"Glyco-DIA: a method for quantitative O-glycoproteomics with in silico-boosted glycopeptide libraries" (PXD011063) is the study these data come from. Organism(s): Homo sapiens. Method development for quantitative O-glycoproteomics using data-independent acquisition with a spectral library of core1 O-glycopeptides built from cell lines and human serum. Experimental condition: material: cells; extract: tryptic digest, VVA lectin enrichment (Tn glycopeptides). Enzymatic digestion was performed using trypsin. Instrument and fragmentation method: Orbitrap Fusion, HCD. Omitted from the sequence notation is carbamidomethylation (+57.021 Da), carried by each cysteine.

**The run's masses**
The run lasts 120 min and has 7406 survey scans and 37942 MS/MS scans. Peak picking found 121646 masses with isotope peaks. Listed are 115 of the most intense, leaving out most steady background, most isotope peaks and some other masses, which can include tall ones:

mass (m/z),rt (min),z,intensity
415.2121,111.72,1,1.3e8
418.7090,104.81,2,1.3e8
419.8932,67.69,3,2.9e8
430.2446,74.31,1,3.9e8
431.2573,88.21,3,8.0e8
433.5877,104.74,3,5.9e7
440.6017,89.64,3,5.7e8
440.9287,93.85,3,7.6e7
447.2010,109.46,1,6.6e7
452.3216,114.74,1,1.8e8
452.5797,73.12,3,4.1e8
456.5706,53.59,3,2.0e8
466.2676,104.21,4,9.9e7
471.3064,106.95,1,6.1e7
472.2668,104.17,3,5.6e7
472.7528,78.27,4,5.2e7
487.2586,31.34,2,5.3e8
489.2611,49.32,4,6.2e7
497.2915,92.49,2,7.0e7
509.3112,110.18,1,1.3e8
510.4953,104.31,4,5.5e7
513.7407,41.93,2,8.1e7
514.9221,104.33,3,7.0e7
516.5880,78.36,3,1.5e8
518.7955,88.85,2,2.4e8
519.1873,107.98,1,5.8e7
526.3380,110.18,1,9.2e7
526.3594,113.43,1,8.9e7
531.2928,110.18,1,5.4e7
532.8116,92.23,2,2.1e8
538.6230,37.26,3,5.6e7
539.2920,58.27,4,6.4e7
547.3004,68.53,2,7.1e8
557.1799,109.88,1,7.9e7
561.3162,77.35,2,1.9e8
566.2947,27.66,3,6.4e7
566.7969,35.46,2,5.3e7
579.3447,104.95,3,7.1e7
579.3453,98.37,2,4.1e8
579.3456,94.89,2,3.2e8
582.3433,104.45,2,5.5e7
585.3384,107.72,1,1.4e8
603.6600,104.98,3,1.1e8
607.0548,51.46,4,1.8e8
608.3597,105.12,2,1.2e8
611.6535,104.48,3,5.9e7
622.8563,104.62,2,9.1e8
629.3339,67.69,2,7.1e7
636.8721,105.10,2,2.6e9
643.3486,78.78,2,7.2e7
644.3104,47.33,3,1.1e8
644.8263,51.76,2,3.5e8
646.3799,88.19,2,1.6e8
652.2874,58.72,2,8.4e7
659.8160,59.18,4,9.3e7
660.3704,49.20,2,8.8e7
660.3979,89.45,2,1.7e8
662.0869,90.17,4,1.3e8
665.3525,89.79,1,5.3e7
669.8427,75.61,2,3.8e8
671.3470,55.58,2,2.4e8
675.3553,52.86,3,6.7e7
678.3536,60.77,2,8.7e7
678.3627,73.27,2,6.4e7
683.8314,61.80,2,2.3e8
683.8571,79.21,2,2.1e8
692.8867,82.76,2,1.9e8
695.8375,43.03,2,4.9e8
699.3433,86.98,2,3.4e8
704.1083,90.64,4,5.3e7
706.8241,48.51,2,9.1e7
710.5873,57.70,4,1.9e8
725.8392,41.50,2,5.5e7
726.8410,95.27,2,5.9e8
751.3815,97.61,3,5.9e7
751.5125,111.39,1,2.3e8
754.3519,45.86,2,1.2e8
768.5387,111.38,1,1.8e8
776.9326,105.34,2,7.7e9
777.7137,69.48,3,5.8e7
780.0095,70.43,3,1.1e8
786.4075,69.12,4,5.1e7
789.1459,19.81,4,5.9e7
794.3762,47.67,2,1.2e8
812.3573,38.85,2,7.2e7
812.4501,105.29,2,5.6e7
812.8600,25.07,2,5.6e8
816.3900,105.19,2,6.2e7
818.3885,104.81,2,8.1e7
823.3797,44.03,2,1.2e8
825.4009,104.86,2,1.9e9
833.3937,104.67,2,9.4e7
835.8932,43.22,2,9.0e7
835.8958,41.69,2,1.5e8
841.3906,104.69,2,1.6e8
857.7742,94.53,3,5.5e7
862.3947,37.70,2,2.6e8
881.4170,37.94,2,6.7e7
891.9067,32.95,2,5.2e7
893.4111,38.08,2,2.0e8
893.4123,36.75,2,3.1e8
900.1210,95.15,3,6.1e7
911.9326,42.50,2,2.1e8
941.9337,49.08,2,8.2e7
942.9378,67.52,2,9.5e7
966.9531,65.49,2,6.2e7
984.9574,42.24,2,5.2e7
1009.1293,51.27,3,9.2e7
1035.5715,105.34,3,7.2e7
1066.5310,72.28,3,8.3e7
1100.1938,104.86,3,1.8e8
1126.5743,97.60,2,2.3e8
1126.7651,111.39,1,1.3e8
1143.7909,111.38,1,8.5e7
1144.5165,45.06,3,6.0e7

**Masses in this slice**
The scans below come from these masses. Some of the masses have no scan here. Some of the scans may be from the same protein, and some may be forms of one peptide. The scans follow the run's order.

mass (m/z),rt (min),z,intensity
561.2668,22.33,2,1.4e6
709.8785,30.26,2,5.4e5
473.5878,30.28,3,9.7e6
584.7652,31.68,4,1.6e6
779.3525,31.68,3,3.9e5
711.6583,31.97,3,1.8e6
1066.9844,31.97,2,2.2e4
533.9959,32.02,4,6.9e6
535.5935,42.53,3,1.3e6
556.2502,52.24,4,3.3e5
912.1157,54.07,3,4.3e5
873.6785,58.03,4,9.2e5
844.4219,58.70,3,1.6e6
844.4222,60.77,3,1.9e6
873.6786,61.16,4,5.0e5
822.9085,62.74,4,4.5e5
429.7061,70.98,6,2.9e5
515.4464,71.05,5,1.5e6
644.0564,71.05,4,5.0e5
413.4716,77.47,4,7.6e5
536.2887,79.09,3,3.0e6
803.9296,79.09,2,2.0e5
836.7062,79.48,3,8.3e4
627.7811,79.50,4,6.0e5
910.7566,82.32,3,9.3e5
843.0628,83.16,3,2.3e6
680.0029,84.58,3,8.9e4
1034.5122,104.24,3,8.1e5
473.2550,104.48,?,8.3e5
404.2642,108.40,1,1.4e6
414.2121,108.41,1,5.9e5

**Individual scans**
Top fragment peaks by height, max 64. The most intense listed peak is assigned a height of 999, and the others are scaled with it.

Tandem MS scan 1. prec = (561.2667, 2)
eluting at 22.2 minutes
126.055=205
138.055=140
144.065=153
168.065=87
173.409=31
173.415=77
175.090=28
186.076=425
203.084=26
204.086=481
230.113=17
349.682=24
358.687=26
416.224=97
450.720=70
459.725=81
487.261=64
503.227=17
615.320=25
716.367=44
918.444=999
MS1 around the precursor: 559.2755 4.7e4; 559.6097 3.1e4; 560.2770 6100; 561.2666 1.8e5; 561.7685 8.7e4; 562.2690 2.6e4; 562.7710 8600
Best candidate: MATQAPGSR with O-linked sugar of composition HexNAc1 (+203.079 Da) (unlocalised)
Estimated confidence: strong, 90%
Protein: Ephrin-B1 (EFNB1, P98172)
Explained peaks: Y0 at 918.444, HexNAc oxonium at 204.086, HexNAc-H2O oxonium at 186.076, HexNAc fragment oxonium at 144.065, HexNAc fragment oxonium at 138.055, y4 at 416.224, HexNAc-2H2O oxonium at 168.065, Y0(2+) at 459.725, y5 at 487.261, y7 at 716.367, a2 at 175.090, y7(2+) at 358.687, b2 at 203.084, y6 at 615.320, y7-18(2+) at 349.682, TQ internal at 230.113, b5 at 503.227

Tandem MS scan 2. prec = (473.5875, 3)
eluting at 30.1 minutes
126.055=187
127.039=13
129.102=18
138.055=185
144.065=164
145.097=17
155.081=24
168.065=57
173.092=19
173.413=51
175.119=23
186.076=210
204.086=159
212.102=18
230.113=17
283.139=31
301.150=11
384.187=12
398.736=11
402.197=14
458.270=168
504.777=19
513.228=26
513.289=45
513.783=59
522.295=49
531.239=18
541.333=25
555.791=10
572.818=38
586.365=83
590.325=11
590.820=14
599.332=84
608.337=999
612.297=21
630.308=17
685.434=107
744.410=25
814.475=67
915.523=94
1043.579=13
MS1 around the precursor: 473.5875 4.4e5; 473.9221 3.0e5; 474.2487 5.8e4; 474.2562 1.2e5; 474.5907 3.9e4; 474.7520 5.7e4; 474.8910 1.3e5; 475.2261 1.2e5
Best candidate: ATQTEVKPSVR and O-linked sugar of composition HexNAc1 (+203.079 Da), position not fixed by the fragments
Estimated confidence: strong, 90%
Protein: Endothelial lipase (LIPG, Q9Y5X9)
Explained peaks: Y0(2+) at 608.337, HexNAc-H2O oxonium at 186.076, HexNAc fragment oxonium at 138.055, y4 at 458.270, HexNAc fragment oxonium at 144.065, HexNAc oxonium at 204.086, y6 at 685.434, y8 at 915.523, y5 at 586.365, y7 at 814.475, y9-17(2+) at 513.783, HexNAc-2H2O oxonium at 168.065, y9(2+) at 522.295, y9-18(2+) at 513.289, y10(2+) at 572.818, b3-18 at 283.139, b5-18 at 513.228, b2-18 at 155.081, y1 at 175.119, b6-18 at 612.297, b2 at 173.092, b5 at 531.239, TQ-18 internal at 212.102, TQ internal at 230.113, b6 at 630.308, a2 at 145.097, b4 at 402.197, y9 at 1043.579, b4-18 at 384.187, b3 at 301.150, y7-18(2+) at 398.736

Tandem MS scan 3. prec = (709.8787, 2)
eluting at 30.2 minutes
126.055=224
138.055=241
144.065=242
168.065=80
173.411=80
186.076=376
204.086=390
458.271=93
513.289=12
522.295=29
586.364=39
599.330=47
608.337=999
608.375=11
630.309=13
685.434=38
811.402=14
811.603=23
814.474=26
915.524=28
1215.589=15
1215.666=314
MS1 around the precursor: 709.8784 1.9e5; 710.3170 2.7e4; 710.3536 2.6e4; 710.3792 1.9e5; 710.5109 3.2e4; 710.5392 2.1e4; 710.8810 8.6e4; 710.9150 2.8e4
Best candidate: ATQTEVKPSVR + O-linked sugar of composition HexNAc1 (+203.079 Da) (site open)
Estimated confidence: strong, 90%
Protein: Endothelial lipase (LIPG, Q9Y5X9)
Explained peaks: Y0(2+) at 608.337, HexNAc oxonium at 204.086, HexNAc-H2O oxonium at 186.076, Y0 at 1215.666, HexNAc fragment oxonium at 144.065, HexNAc fragment oxonium at 138.055, y4 at 458.271, HexNAc-2H2O oxonium at 168.065, y5 at 586.364, y6 at 685.434, y9(2+) at 522.295, y8 at 915.524, y7 at 814.474, b6 at 630.309, y9-18(2+) at 513.289

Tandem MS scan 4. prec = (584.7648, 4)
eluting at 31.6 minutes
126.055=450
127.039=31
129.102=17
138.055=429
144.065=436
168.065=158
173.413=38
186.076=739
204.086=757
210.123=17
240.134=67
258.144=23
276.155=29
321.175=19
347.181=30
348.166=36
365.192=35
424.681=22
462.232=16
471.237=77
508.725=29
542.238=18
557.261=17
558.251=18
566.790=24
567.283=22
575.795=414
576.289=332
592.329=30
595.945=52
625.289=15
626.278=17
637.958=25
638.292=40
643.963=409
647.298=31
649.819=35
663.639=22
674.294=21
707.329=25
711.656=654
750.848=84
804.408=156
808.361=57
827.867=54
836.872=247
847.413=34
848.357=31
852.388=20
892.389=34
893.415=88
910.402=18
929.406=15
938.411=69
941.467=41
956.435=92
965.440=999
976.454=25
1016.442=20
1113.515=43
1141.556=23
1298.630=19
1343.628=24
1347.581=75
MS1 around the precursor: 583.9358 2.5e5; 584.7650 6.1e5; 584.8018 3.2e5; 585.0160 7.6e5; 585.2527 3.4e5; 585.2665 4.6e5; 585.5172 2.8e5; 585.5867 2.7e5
Best candidate: GSLGDSDGKHETVNQEEK plus O-linked sugar of composition HexNAc2 (+406.159 Da), site not determined
Estimated confidence: strong, 90%
Protein: Ephrin-B1 (EFNB1, P98172)
Explained peaks: Y0(2+) at 965.440, HexNAc oxonium at 204.086, HexNAc-H2O oxonium at 186.076, Y1(3+) at 711.656, HexNAc fragment oxonium at 144.065, HexNAc fragment oxonium at 138.055, Y0(3+) at 643.963, y15(2+) at 836.872, HexNAc-2H2O oxonium at 168.065, y16(2+) at 893.415, y13(2+) at 750.848, b3-18 at 240.134, y14(2+) at 808.361, b16(2+) at 827.867, y16(3+) at 595.945, y9 at 1113.515, y11(2+) at 649.819, b17(2+) at 892.389, y7 at 847.413, y5 at 647.298, y2 at 276.155, y12(2+) at 707.329, y8 at 976.454, b3 at 258.144, y11 at 1298.630, y15(3+) at 558.251, b11(2+) at 542.238, y1-18 at 129.102, y9(2+) at 557.261

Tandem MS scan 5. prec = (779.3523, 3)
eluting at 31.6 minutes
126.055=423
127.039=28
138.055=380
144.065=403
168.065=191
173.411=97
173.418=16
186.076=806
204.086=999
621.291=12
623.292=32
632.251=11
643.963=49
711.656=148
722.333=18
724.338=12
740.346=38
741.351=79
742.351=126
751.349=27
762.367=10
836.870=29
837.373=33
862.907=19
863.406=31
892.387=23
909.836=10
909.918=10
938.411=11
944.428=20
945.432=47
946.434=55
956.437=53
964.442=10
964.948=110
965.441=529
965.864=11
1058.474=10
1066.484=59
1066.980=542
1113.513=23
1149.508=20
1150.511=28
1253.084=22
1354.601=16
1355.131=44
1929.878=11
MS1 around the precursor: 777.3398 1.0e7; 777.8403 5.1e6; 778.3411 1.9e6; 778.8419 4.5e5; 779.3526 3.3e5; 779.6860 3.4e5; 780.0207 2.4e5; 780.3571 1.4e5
Best candidate: none found

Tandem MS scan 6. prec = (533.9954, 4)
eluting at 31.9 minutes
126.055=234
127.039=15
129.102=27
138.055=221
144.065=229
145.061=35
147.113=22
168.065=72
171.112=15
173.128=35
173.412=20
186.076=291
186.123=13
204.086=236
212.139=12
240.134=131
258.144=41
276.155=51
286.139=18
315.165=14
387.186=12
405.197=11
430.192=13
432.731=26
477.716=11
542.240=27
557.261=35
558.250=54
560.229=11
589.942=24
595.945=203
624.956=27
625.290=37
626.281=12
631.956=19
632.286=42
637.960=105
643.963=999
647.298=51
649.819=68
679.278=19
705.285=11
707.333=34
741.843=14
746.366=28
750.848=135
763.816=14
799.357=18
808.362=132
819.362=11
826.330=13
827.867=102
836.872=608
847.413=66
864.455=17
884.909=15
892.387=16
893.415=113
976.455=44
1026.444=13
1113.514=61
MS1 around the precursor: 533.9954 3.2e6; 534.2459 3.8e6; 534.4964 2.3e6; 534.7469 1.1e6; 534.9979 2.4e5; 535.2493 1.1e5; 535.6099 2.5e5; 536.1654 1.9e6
Best candidate: GSLGDSDGKHETVNQEEK plus O-linked sugar of composition HexNAc1 (+203.079 Da), site not determined
Estimated confidence: strong, 90%
Protein: Ephrin-B1 (EFNB1, P98172)
Explained peaks: Y0(3+) at 643.963, y15(2+) at 836.872, HexNAc-H2O oxonium at 186.076, HexNAc oxonium at 204.086, HexNAc fragment oxonium at 144.065, HexNAc fragment oxonium at 138.055, y16(3+) at 595.945, y13(2+) at 750.848, y14(2+) at 808.362, b3-18 at 240.134, y16(2+) at 893.415, b16(2+) at 827.867, HexNAc-2H2O oxonium at 168.065, y11(2+) at 649.819, y7 at 847.413, y9 at 1113.514, y15(3+) at 558.250, y5 at 647.298, y2 at 276.155, y8 at 976.455, b3 at 258.144, y17(3+) iso1 at 625.290, y9(2+) at 557.261, b2 at 145.061, y12(2+) at 707.333, y6 at 746.366, b11(2+) at 542.240, y1-18 at 129.102, y17(3+) at 624.956, y1 at 147.113, LGD internal at 286.139, b9-18 at 799.357, b17(2+) at 892.387, y16-17(2+) at 884.909, LG internal at 171.112, b4 at 315.165, y13-18(2+) at 741.843, GK internal at 186.123, b5 at 430.192, y3-18 at 387.186, b16-17(2+) at 819.362, b10(2+) at 477.716, y3 at 405.197

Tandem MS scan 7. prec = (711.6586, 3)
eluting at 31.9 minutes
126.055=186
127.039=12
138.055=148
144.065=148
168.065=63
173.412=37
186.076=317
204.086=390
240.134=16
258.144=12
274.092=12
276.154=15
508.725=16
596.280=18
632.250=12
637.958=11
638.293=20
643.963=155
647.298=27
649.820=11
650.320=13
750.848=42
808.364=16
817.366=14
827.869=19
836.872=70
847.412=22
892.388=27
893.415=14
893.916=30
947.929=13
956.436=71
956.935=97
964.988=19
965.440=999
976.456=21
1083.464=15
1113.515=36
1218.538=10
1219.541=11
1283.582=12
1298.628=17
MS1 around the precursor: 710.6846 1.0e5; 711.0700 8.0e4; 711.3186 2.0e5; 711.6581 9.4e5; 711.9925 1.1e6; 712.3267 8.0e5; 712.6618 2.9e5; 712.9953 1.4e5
Best candidate: GSLGDSDGKHETVNQEEK with O-linked sugar of composition HexNAc1 (+203.079 Da); the site is not settled
Estimated confidence: strong, 90%
Protein: Ephrin-B1 (EFNB1, P98172)
Explained peaks: Y0(2+) at 965.440, HexNAc oxonium at 204.086, HexNAc-H2O oxonium at 186.076, Y0(3+) at 643.963, HexNAc fragment oxonium at 138.055, HexNAc fragment oxonium at 144.065, y15(2+) at 836.872, HexNAc-2H2O oxonium at 168.065, y13(2+) at 750.848, y9 at 1113.515, y16(2+) iso1 at 893.916, y5 at 647.298, b17(2+) at 892.388, y7 at 847.412, y8 at 976.456, b16(2+) at 827.869, y11 at 1298.628, y14(2+) at 808.364, b3-18 at 240.134, b11 at 1083.464, y2 at 276.154, b9 at 817.366, y16(2+) at 893.415, y11(2+) iso1 at 650.320, b13 at 1283.582, b7 at 632.250, b3 at 258.144, y11(2+) at 649.820

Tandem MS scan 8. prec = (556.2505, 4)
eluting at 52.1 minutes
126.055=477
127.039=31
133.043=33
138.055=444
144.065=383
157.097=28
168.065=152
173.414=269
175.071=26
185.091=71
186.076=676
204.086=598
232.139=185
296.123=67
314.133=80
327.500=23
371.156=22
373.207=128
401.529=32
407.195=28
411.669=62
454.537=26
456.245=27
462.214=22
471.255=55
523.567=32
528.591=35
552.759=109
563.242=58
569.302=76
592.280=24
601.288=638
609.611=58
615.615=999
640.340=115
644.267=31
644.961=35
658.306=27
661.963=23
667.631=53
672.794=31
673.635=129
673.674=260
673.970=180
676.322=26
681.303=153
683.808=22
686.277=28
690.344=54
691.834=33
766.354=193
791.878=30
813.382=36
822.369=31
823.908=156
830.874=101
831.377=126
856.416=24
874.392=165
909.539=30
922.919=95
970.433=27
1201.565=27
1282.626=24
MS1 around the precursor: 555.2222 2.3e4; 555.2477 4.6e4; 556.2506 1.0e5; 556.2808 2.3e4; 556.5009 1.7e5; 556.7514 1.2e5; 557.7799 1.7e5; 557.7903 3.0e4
Best candidate: SSPSEGLCPPGHHISEDGR and O-linked sugar of composition HexNAc1 (+203.079 Da), position not fixed by the fragments
Estimated confidence: strong, 90%
Protein: Tumor necrosis factor receptor superfamily member 10B (TNFRSF10B, O14763)
Explained peaks: y17(3+) at 615.615, HexNAc-H2O oxonium at 186.076, y11(2+) at 601.288, HexNAc oxonium at 204.086, HexNAc fragment oxonium at 138.055, HexNAc fragment oxonium at 144.065, y14(2+) at 766.354, y2 at 232.139, Y0(3+) iso1 at 673.970, y16(2+) at 874.392, y12(2+) at 681.303, HexNAc-2H2O oxonium at 168.065, Y0(3+) at 673.635, y15(2+) iso1 at 831.377, y10(2+) at 552.759, y15(2+) at 830.874, y17(2+) at 922.919, PSE internal at 314.133, SP internal at 185.091, PSE-18 internal at 296.123, y5 at 563.242, y7 at 813.382, imm C(cam) at 133.043, y15-17(2+) at 822.369, y12-17(2+) at 672.794, PSEGLC internal at 644.267, y7(2+) at 407.195, SP-28 internal at 157.097, b7 at 658.306, y11 at 1201.565, b2 at 175.071, y12(3+) at 454.537, y6 at 676.322, y11-18(2+) at 592.280, PSEG internal at 371.156

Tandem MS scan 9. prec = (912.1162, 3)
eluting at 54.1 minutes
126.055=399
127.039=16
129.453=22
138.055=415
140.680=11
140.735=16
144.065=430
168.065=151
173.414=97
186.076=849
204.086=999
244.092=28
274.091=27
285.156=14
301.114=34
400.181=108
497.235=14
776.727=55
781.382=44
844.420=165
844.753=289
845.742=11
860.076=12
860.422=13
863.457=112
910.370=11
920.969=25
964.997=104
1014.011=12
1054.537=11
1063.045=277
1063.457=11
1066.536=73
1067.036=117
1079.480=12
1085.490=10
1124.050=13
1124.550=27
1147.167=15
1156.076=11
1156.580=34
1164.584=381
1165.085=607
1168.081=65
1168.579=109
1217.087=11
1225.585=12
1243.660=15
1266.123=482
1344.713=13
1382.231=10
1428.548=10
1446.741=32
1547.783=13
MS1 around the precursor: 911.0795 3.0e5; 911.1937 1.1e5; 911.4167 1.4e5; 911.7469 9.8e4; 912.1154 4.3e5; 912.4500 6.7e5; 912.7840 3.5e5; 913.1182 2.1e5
Best candidate: unassigned

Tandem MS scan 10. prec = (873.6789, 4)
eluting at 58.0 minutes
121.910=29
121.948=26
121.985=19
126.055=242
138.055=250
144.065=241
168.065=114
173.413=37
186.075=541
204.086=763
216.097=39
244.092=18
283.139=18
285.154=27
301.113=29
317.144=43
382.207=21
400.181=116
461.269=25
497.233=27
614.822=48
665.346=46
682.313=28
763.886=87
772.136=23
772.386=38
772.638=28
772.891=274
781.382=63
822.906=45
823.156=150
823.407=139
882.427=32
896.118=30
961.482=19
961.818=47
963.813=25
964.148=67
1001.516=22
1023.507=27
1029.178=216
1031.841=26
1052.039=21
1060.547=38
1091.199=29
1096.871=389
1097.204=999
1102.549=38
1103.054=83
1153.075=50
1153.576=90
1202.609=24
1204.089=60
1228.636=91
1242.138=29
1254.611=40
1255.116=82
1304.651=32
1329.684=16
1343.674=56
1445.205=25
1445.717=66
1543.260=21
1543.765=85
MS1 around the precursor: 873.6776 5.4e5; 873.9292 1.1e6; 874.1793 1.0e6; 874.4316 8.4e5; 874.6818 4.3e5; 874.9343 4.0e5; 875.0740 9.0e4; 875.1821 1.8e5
Best candidate: not identified

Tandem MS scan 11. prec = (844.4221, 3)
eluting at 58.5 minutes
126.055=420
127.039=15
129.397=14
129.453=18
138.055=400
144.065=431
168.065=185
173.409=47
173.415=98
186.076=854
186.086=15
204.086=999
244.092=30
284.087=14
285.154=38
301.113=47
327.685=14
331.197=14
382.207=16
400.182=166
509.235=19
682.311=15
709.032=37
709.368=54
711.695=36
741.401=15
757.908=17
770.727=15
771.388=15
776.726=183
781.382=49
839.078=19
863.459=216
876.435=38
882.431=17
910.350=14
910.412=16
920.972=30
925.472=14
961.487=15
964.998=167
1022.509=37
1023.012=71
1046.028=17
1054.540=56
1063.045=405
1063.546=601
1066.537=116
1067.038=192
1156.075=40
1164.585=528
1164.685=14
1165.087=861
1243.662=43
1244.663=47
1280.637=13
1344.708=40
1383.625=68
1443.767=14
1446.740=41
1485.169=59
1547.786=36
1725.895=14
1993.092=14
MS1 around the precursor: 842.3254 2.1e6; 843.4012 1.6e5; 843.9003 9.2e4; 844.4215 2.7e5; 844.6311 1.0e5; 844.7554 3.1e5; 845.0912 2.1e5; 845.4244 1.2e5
Best candidate: no confident match

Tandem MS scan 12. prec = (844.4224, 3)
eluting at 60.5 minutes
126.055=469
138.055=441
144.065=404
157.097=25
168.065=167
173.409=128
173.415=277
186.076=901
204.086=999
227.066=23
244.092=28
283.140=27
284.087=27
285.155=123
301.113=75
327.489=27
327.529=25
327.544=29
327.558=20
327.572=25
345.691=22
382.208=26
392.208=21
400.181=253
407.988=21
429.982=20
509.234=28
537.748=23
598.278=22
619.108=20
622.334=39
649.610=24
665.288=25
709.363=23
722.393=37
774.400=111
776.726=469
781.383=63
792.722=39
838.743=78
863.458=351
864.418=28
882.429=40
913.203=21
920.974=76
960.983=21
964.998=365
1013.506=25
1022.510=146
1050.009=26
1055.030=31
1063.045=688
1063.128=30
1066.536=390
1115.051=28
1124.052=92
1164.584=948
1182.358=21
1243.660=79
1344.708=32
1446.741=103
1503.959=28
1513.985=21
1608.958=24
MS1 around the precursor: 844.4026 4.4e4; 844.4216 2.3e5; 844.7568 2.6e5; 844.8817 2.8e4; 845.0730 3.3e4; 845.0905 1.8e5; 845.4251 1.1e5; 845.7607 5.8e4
Best candidate: unknown

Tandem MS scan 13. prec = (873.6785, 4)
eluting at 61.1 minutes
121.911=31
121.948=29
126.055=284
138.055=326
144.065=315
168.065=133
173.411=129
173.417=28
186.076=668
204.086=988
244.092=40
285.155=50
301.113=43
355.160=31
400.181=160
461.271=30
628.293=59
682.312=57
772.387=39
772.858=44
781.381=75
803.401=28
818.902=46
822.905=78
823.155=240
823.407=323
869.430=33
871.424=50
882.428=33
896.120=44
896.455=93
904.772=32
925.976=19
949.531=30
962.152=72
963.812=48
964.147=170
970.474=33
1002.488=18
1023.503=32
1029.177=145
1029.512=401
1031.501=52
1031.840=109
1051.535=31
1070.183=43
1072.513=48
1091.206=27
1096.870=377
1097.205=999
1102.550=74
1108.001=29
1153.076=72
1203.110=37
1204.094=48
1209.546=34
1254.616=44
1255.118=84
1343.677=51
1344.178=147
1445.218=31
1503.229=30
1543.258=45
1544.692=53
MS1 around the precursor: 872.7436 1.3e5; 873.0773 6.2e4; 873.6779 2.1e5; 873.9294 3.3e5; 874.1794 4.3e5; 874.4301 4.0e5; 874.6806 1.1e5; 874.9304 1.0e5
Best candidate: unidentified

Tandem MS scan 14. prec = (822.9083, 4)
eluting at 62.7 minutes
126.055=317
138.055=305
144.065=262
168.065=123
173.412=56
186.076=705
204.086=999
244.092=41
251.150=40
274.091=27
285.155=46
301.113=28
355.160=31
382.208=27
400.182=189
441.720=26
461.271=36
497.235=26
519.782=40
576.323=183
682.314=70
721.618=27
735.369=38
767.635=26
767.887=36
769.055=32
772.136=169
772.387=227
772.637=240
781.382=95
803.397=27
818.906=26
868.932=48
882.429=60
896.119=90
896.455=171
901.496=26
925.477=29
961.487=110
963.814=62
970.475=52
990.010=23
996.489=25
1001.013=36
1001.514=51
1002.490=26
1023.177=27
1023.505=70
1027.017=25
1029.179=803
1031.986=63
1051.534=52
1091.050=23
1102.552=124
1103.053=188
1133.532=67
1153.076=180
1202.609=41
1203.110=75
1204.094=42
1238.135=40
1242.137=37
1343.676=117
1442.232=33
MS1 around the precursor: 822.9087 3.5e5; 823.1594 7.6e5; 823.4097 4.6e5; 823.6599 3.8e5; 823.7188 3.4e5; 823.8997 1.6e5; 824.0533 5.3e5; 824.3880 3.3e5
Best candidate: unknown

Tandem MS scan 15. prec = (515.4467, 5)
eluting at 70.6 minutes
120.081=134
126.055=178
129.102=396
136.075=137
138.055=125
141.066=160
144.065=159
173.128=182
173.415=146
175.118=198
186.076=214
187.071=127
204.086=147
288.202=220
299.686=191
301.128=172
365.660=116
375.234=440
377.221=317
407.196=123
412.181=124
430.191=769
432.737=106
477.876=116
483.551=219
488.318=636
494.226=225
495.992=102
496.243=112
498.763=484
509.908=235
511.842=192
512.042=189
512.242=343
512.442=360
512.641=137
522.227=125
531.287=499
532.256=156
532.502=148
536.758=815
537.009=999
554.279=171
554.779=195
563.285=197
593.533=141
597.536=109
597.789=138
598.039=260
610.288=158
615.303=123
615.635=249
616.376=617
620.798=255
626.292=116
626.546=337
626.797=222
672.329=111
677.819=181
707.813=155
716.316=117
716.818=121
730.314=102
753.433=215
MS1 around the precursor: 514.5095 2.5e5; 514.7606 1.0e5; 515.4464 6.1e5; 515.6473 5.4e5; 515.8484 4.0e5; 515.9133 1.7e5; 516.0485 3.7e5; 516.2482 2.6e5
Best candidate: ADKDYHFKVDNDENEHQLSLR
Estimated confidence: very strong, 99%
Protein: Nucleophosmin (NPM1, P06748)
Explained peaks: b4 at 430.191, y4 at 488.318, y5 at 616.376, y8(2+) at 498.763, y3 at 375.234, parent-17(5+) iso2 at 512.442, parent-17(5+) iso1 at 512.242, y6(2+) at 377.221, y10(2+) at 620.798, y15(3+) iso1 at 615.635, y2 at 288.202, b12(3+) at 483.551, y6 at 753.433, y1 at 175.118, y9(2+) at 563.285, y9-18(2+) iso1 at 554.779, parent-18(5+) at 511.842, y5-18(2+) at 299.686, parent-17(5+) at 512.042, y11(2+) at 677.819, YH internal at 301.128, y9-18(2+) at 554.279, b10(2+) at 610.288, imm Y at 136.075, parent-17(5+) iso3 at 512.641, imm F at 120.081, b2 at 187.071, b4-18 at 412.181, b10(3+) at 407.196, y15(3+) at 615.303, b12-17(2+) iso1 at 716.818, b12-17(2+) at 716.316, b6(2+) at 365.660, y7-18(2+) at 432.737, b6 at 730.314

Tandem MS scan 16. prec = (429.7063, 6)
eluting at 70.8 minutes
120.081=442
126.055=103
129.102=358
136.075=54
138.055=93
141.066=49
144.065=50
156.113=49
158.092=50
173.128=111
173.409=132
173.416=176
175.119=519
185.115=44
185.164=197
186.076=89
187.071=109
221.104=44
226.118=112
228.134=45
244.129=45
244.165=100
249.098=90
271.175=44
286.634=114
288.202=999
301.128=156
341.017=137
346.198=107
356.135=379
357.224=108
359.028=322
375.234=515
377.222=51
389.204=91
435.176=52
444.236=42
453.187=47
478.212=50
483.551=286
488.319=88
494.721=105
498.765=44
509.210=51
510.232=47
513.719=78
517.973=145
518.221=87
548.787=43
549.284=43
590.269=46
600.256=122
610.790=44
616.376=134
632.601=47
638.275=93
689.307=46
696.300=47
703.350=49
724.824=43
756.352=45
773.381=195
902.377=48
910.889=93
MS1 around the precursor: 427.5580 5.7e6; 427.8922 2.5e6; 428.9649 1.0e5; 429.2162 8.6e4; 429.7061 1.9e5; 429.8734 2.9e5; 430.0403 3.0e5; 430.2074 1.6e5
The same neutral mass as scan 15, in a different charge state and at about the same time. Shared peaks include that scan's b12(3+), y1, y2, y3, y4, y5, y6(2+) and y8(2+).
Best candidate: ADKDYHFKVDNDENEHQLSLR
Estimated confidence: strong, 90%
Protein: Nucleophosmin (NPM1, P06748)
Explained peaks: y2 at 288.202, y1 at 175.119, y3 at 375.234, imm F at 120.081, b12(3+) at 483.551, YH internal at 301.128, y5 at 616.376, b2 at 187.071, y3-18 at 357.224, b15(2+) at 910.889, y4 at 488.319, imm Y at 136.075, y6(2+) at 377.222, NEHQ internal at 509.210, y1-17 at 158.092, b15-17(2+) at 902.377, DK internal at 244.129, y2-17 at 271.175, y8(2+) at 498.765, b12(2+) at 724.824

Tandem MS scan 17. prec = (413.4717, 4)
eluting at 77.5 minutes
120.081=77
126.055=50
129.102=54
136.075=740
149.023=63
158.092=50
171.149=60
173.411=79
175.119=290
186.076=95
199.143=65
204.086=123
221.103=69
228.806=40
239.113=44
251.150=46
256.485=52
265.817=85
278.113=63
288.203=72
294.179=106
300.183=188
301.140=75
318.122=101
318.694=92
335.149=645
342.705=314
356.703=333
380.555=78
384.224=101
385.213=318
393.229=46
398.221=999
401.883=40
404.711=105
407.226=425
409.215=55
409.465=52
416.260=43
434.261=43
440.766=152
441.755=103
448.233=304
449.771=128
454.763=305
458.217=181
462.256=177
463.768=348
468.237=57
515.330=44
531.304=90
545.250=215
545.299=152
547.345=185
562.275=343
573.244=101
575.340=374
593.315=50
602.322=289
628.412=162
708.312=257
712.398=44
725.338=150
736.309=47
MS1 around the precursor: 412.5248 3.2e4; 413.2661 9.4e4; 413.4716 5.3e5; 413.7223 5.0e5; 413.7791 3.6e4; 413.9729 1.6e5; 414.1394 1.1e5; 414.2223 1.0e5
Best candidate: RAPHLHTLYNICR
Estimated confidence: very strong, 99%
Protein: Cyclin-G-associated kinase (GAK, O14976)
Explained peaks: b7-18(2+) at 398.221, imm Y at 136.075, y2 at 335.149, b7(2+) at 407.226, b5 at 575.340, b8(2+) at 463.768, y4 at 562.275, b6(2+) at 356.703, b8-18(2+) at 454.763, y3 at 448.233, y1 at 175.119, b10(2+) at 602.322, y5-17 at 708.312, y4-17 at 545.250, a5 at 547.345, b4 at 462.256, b9(2+) at 545.299, y5 at 725.338, y2-17 at 318.122, HT-18 internal at 221.103, YN internal at 278.113, parent-17(4+) at 409.215, parent-17(4+) iso1 at 409.465, y1-17 at 158.092, b10-18(2+) at 593.315, HL internal at 251.150, HT internal at 239.113, b6 at 712.398, a4 at 434.261, b10(3+) at 401.883

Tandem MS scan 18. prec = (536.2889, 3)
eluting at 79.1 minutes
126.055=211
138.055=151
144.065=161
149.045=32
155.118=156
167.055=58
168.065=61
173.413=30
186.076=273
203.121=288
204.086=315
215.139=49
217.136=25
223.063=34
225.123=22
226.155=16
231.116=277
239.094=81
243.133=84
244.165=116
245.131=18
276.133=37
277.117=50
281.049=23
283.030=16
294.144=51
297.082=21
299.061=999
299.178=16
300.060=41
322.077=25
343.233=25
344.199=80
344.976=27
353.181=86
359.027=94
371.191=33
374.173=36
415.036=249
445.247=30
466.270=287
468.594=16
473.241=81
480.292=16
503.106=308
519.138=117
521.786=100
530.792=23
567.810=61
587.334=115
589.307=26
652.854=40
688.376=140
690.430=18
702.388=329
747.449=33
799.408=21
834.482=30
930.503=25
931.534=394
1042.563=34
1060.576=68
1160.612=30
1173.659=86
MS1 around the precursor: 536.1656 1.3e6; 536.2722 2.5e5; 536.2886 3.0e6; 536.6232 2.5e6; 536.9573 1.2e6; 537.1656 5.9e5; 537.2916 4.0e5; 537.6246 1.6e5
Best candidate: VMIEPS[Glycan:O-HexNAc1]GPIHVPK
Estimated confidence: strong, 90%
Protein: Nephronectin (NPNT, Q6UXI9)
Explained peaks: y9 at 931.534, Y0(2+) at 702.388, HexNAc oxonium at 204.086, a2 at 203.121, y9(2+) at 466.270, b2 at 231.116, HexNAc-H2O oxonium at 186.076, HexNAc fragment oxonium at 144.065, HexNAc fragment oxonium at 138.055, y2 at 244.165, y11(2+) at 587.334, y10-18(2+) at 521.786, y11 at 1173.659, IE internal at 243.133, b4 at 473.241, b3 at 344.199, y10 at 1060.576, HexNAc-2H2O oxonium at 168.065, IE-28 internal at 215.139, y12(2+) at 652.854, MIE internal at 374.173, y10-18 at 1042.563, y7 at 747.449, a4 at 445.247, b11 at 1160.612, y8 at 834.482, PSGPIH internal at 589.307, y3 at 343.233, MI-28 internal at 217.136, y10(2+) at 530.792, IE-18 internal at 225.123, y6 at 690.430, MI internal at 245.131, Y0(3+) at 468.594, y2-18 at 226.155, y4 at 480.292

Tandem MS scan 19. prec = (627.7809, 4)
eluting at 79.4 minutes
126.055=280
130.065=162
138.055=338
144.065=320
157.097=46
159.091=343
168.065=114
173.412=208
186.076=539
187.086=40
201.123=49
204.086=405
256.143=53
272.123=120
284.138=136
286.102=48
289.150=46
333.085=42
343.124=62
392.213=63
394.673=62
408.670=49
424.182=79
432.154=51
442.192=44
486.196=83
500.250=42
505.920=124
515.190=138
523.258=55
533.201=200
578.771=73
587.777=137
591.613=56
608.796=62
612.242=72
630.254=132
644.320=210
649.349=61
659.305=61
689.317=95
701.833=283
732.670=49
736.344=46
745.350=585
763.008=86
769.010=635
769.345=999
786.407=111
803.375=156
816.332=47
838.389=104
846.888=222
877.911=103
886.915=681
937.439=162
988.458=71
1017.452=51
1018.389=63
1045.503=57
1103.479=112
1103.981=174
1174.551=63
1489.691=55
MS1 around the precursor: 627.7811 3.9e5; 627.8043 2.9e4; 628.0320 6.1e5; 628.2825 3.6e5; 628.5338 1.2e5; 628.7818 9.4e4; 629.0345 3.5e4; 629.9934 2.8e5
Best candidate: VGDCTPWSDIECVHKESGTK and O-linked sugar of composition HexNAc1 (+203.079 Da), position not fixed by the fragments
Estimated confidence: strong, 90%
Protein: Tumor necrosis factor receptor superfamily member 10B (TNFRSF10B, O14763)
Explained peaks: Y0(3+) iso1 at 769.345, y15(2+) at 886.915, Y0(3+) at 769.010, y13(2+) at 745.350, HexNAc-H2O oxonium at 186.076, HexNAc oxonium at 204.086, imm W at 159.091, HexNAc fragment oxonium at 138.055, HexNAc fragment oxonium at 144.065, y12(2+) at 701.833, y11(2+) at 644.320, b5 at 533.201, y19(2+) iso1 at 1103.981, y16(2+) at 937.439, b5-18 at 515.190, y10(2+) at 587.777, PW internal at 284.138, b6 at 630.254, b3 at 272.123, HexNAc-2H2O oxonium at 168.065, y19(2+) at 1103.479, y7 at 786.407, y14(2+) at 838.389, y15-18(2+) at 877.911, PWSD internal at 486.196, y10-18(2+) at 578.771, b6-18 at 612.242, y10 at 1174.551, b9 at 1018.389, y4 at 392.213, y6 at 649.349, y9 at 1045.503, y15(3+) at 591.613, y13 at 1489.691, y9(2+) at 523.258, PW-28 internal at 256.143, y17(2+) at 1017.452, b4 at 432.154, b7 at 816.332, b2 at 157.097, y13-18(2+) at 736.344, GDC internal at 333.085

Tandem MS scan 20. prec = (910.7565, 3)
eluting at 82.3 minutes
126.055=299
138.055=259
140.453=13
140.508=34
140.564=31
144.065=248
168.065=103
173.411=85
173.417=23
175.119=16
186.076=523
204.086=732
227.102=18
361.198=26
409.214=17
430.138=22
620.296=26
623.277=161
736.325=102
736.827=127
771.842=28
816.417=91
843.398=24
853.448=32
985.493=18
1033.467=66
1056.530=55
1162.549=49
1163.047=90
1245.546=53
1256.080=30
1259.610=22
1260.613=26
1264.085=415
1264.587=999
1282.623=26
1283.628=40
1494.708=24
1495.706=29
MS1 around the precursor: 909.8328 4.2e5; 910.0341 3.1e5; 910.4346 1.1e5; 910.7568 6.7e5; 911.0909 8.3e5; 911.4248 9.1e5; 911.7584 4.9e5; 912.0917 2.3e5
Best candidate: SSRPAPSVAPEPDGCPVCVWR and O-linked sugar of composition HexNAc2 (+406.159 Da), position not fixed by the fragments
Estimated confidence: strong, 90%
Protein: Growth/differentiation factor 11 (GDF11, O95390)
Explained peaks: Y1(2+) iso1 at 1264.587, HexNAc oxonium at 204.086, HexNAc-H2O oxonium at 186.076, Y1(2+) at 1264.085, HexNAc fragment oxonium at 138.055, HexNAc fragment oxonium at 144.065, y10(2+) at 623.277, y12(2+) iso1 at 736.827, HexNAc-2H2O oxonium at 168.065, y12(2+) at 736.325, y6 at 816.417, Y0(2+) iso1 at 1163.047, y8 at 1033.467, y10 at 1245.546, Y0(2+) at 1162.549, b9 at 853.448, y13(2+) at 771.842, y4 at 620.296, y2 at 361.198, PDGC internal at 430.138, PE internal at 227.102, y1 at 175.119

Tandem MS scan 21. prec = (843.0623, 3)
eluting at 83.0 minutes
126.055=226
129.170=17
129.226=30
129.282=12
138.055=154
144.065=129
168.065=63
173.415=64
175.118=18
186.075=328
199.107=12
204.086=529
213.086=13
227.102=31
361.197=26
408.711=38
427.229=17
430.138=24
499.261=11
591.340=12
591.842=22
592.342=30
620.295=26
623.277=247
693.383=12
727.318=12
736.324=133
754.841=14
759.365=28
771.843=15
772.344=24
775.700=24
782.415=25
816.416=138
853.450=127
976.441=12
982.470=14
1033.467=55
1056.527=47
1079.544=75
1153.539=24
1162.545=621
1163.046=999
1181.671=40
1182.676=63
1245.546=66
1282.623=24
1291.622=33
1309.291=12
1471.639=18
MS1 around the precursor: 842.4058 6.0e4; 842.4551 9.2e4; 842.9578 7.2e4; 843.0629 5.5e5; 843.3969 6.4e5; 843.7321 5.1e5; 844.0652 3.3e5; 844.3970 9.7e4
Best candidate: SSRPAPSVAPEPDGCPVCVWR, carrying O-linked sugar of composition HexNAc1 (+203.079 Da) at an undetermined site
Estimated confidence: strong, 90%
Protein: Growth/differentiation factor 11 (GDF11, O95390)
Explained peaks: Y0(2+) iso1 at 1163.046, Y0(2+) at 1162.545, HexNAc oxonium at 204.086, HexNAc-H2O oxonium at 186.075, y10(2+) at 623.277, HexNAc fragment oxonium at 138.055, y6 at 816.416, y12(2+) at 736.324, HexNAc fragment oxonium at 144.065, b9 at 853.450, b11 at 1079.544, y10 at 1245.546, HexNAc-2H2O oxonium at 168.065, y8 at 1033.467, y6(2+) at 408.711, b13 at 1291.622, PE internal at 227.102, y2 at 361.197, y4 at 620.295, b8 at 782.415, PDGC internal at 430.138, y13(2+) iso1 at 772.344, y1 at 175.118, y12 at 1471.639, b9(2+) at 427.229, y13(2+) at 771.843, b15(2+) at 754.841, PD internal at 213.086, y12-18(2+) at 727.318, y7 at 976.441, PE-28 internal at 199.107, b5 at 499.261

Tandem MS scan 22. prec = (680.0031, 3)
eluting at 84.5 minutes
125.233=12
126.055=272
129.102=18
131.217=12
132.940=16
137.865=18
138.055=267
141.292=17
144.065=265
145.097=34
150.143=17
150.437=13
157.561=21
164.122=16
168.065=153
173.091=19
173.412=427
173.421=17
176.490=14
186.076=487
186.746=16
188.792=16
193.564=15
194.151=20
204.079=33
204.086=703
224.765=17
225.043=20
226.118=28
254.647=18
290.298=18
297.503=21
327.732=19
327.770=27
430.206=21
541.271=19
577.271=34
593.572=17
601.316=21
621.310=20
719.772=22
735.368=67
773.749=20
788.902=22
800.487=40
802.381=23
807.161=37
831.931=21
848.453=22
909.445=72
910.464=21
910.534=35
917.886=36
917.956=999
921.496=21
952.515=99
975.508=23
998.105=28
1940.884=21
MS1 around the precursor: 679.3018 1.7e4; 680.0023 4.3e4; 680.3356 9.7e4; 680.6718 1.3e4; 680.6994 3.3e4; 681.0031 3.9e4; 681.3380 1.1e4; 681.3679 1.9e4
Best candidate: unidentified

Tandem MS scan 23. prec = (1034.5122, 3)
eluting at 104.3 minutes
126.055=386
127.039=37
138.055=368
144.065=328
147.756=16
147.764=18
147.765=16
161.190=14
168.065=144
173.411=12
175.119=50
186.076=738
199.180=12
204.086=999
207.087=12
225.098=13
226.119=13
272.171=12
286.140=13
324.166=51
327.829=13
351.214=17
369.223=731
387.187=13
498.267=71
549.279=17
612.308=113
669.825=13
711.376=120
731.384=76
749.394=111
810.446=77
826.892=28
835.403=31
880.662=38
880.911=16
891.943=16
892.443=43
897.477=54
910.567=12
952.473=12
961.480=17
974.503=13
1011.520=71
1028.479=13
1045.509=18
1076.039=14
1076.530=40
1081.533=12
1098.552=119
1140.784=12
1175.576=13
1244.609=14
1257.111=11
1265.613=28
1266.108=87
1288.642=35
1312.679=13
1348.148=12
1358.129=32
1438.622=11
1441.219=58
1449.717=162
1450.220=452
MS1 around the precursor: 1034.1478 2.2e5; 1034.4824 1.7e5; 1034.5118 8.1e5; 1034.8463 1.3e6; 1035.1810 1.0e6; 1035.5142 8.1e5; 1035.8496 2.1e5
Best candidate: HSVPQSLPQSNYFTTLSNSVVNEPPR + O-linked sugar of composition HexNAc1 (+203.079 Da) (site open)
Estimated confidence: strong, 90%
Protein: Probable JmjC domain-containing histone demethylation protein 2C (JMJD1C, Q15652)
Explained peaks: HexNAc oxonium at 204.086, HexNAc-H2O oxonium at 186.076, y3 at 369.223, Y0(2+) iso1 at 1450.220, HexNAc fragment oxonium at 138.055, HexNAc fragment oxonium at 144.065, Y0(2+) at 1449.717, HexNAc-2H2O oxonium at 168.065, y6 at 711.376, y10 at 1098.552, y5 at 612.308, b7 at 749.394, y7 at 810.446, b7-18 at 731.384, y9 at 1011.520, y4 at 498.267, y8 at 897.477, b3 at 324.166, y1 at 175.119, b16-17(2+) at 892.443, b15-18(2+) at 835.403, b23(2+) at 1265.613, b5 at 549.279, y3-18 at 351.214, b16-18(2+) at 891.943, b11 at 1175.576, b12(2+) at 669.825, b2 at 225.098, b9 at 974.503, y12 at 1312.679, PQ internal at 226.119, y2 at 272.171, y10-17 at 1081.533, b2-18 at 207.087

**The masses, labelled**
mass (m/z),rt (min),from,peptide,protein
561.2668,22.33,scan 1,"MATQAPGSR and O-linked sugar of composition HexNAc1 (+203.079 Da), position not fixed by the fragments",EFNB1
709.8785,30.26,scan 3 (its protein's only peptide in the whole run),"ATQTEVKPSVR plus O-linked sugar of composition HexNAc1 (+203.079 Da), site not determined",LIPG (rests on one peptide)
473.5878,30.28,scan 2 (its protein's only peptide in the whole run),"ATQTEVKPSVR plus O-linked sugar of composition HexNAc1 (+203.079 Da), site not determined",LIPG (rests on one peptide)
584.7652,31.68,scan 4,GSLGDSDGKHETVNQEEK + O-linked sugar of composition HexNAc2 (+406.159 Da) (site open),EFNB1
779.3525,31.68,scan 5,not assigned,-
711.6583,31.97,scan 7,GSLGDSDGKHETVNQEEK with O-linked sugar of composition HexNAc1 (+203.079 Da); the site is not settled,EFNB1
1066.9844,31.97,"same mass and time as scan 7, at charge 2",GSLGDSDGKHETVNQEEK with O-linked sugar of composition HexNAc1 (+203.079 Da) (unlocalised),EFNB1
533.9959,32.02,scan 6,"GSLGDSDGKHETVNQEEK and O-linked sugar of composition HexNAc1 (+203.079 Da), position not fixed by the fragments",EFNB1
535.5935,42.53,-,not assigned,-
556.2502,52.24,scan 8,SSPSEGLCPPGHHISEDGR with O-linked sugar of composition HexNAc1 (+203.079 Da); the site is not settled,TNFRSF10B
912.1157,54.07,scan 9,not assigned,-
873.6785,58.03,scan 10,not assigned,-
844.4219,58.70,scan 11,not assigned,-
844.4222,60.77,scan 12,not assigned,-
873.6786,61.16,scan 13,not assigned,-
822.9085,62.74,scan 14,not assigned,-
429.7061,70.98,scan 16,ADKDYHFKVDNDENEHQLSLR,NPM1
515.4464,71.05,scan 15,ADKDYHFKVDNDENEHQLSLR,NPM1
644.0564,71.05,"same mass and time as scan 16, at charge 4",ADKDYHFKVDNDENEHQLSLR,NPM1
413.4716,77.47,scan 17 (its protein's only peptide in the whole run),RAPHLHTLYNICR,GAK (rests on one peptide)
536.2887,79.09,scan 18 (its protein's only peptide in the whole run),VMIEPS[Glycan:O-HexNAc1]GPIHVPK,NPNT (rests on one peptide)
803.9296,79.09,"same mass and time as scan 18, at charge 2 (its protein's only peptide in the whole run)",VMIEPS[Glycan:O-HexNAc1]GPIHVPK,NPNT (rests on one peptide)
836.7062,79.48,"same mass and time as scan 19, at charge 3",VGDCTPWSDIECVHKESGTK with O-linked sugar of composition HexNAc1 (+203.079 Da) (unlocalised),TNFRSF10B
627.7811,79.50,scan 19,VGDCTPWSDIECVHKESGTK with O-linked sugar of composition HexNAc1 (+203.079 Da) (unlocalised),TNFRSF10B
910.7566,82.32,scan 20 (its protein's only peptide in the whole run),"SSRPAPSVAPEPDGCPVCVWR, carrying O-linked sugar of composition HexNAc2 (+406.159 Da) at an undetermined site",GDF11 (rests on one peptide)
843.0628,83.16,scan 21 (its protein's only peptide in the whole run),SSRPAPSVAPEPDGCPVCVWR with O-linked sugar of composition HexNAc1 (+203.079 Da) (unlocalised),GDF11 (rests on one peptide)
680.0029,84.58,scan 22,not assigned,-
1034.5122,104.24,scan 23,"HSVPQSLPQSNYFTTLSNSVVNEPPR, carrying O-linked sugar of composition HexNAc1 (+203.079 Da) at an undetermined site",JMJD1C
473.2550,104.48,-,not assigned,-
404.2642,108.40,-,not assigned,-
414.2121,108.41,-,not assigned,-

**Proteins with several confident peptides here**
- Scans 1, 4, 6 and 7: 2 peptides of Ephrin-B1 (EFNB1, P98172). These scans cover residues 191-217 of its 346 residues.
- Scans 8 and 19: 2 peptides of Tumor necrosis factor receptor superfamily member 10B (TNFRSF10B, O14763). These scans cover residues 74-92 and 167-186 of its 440 residues.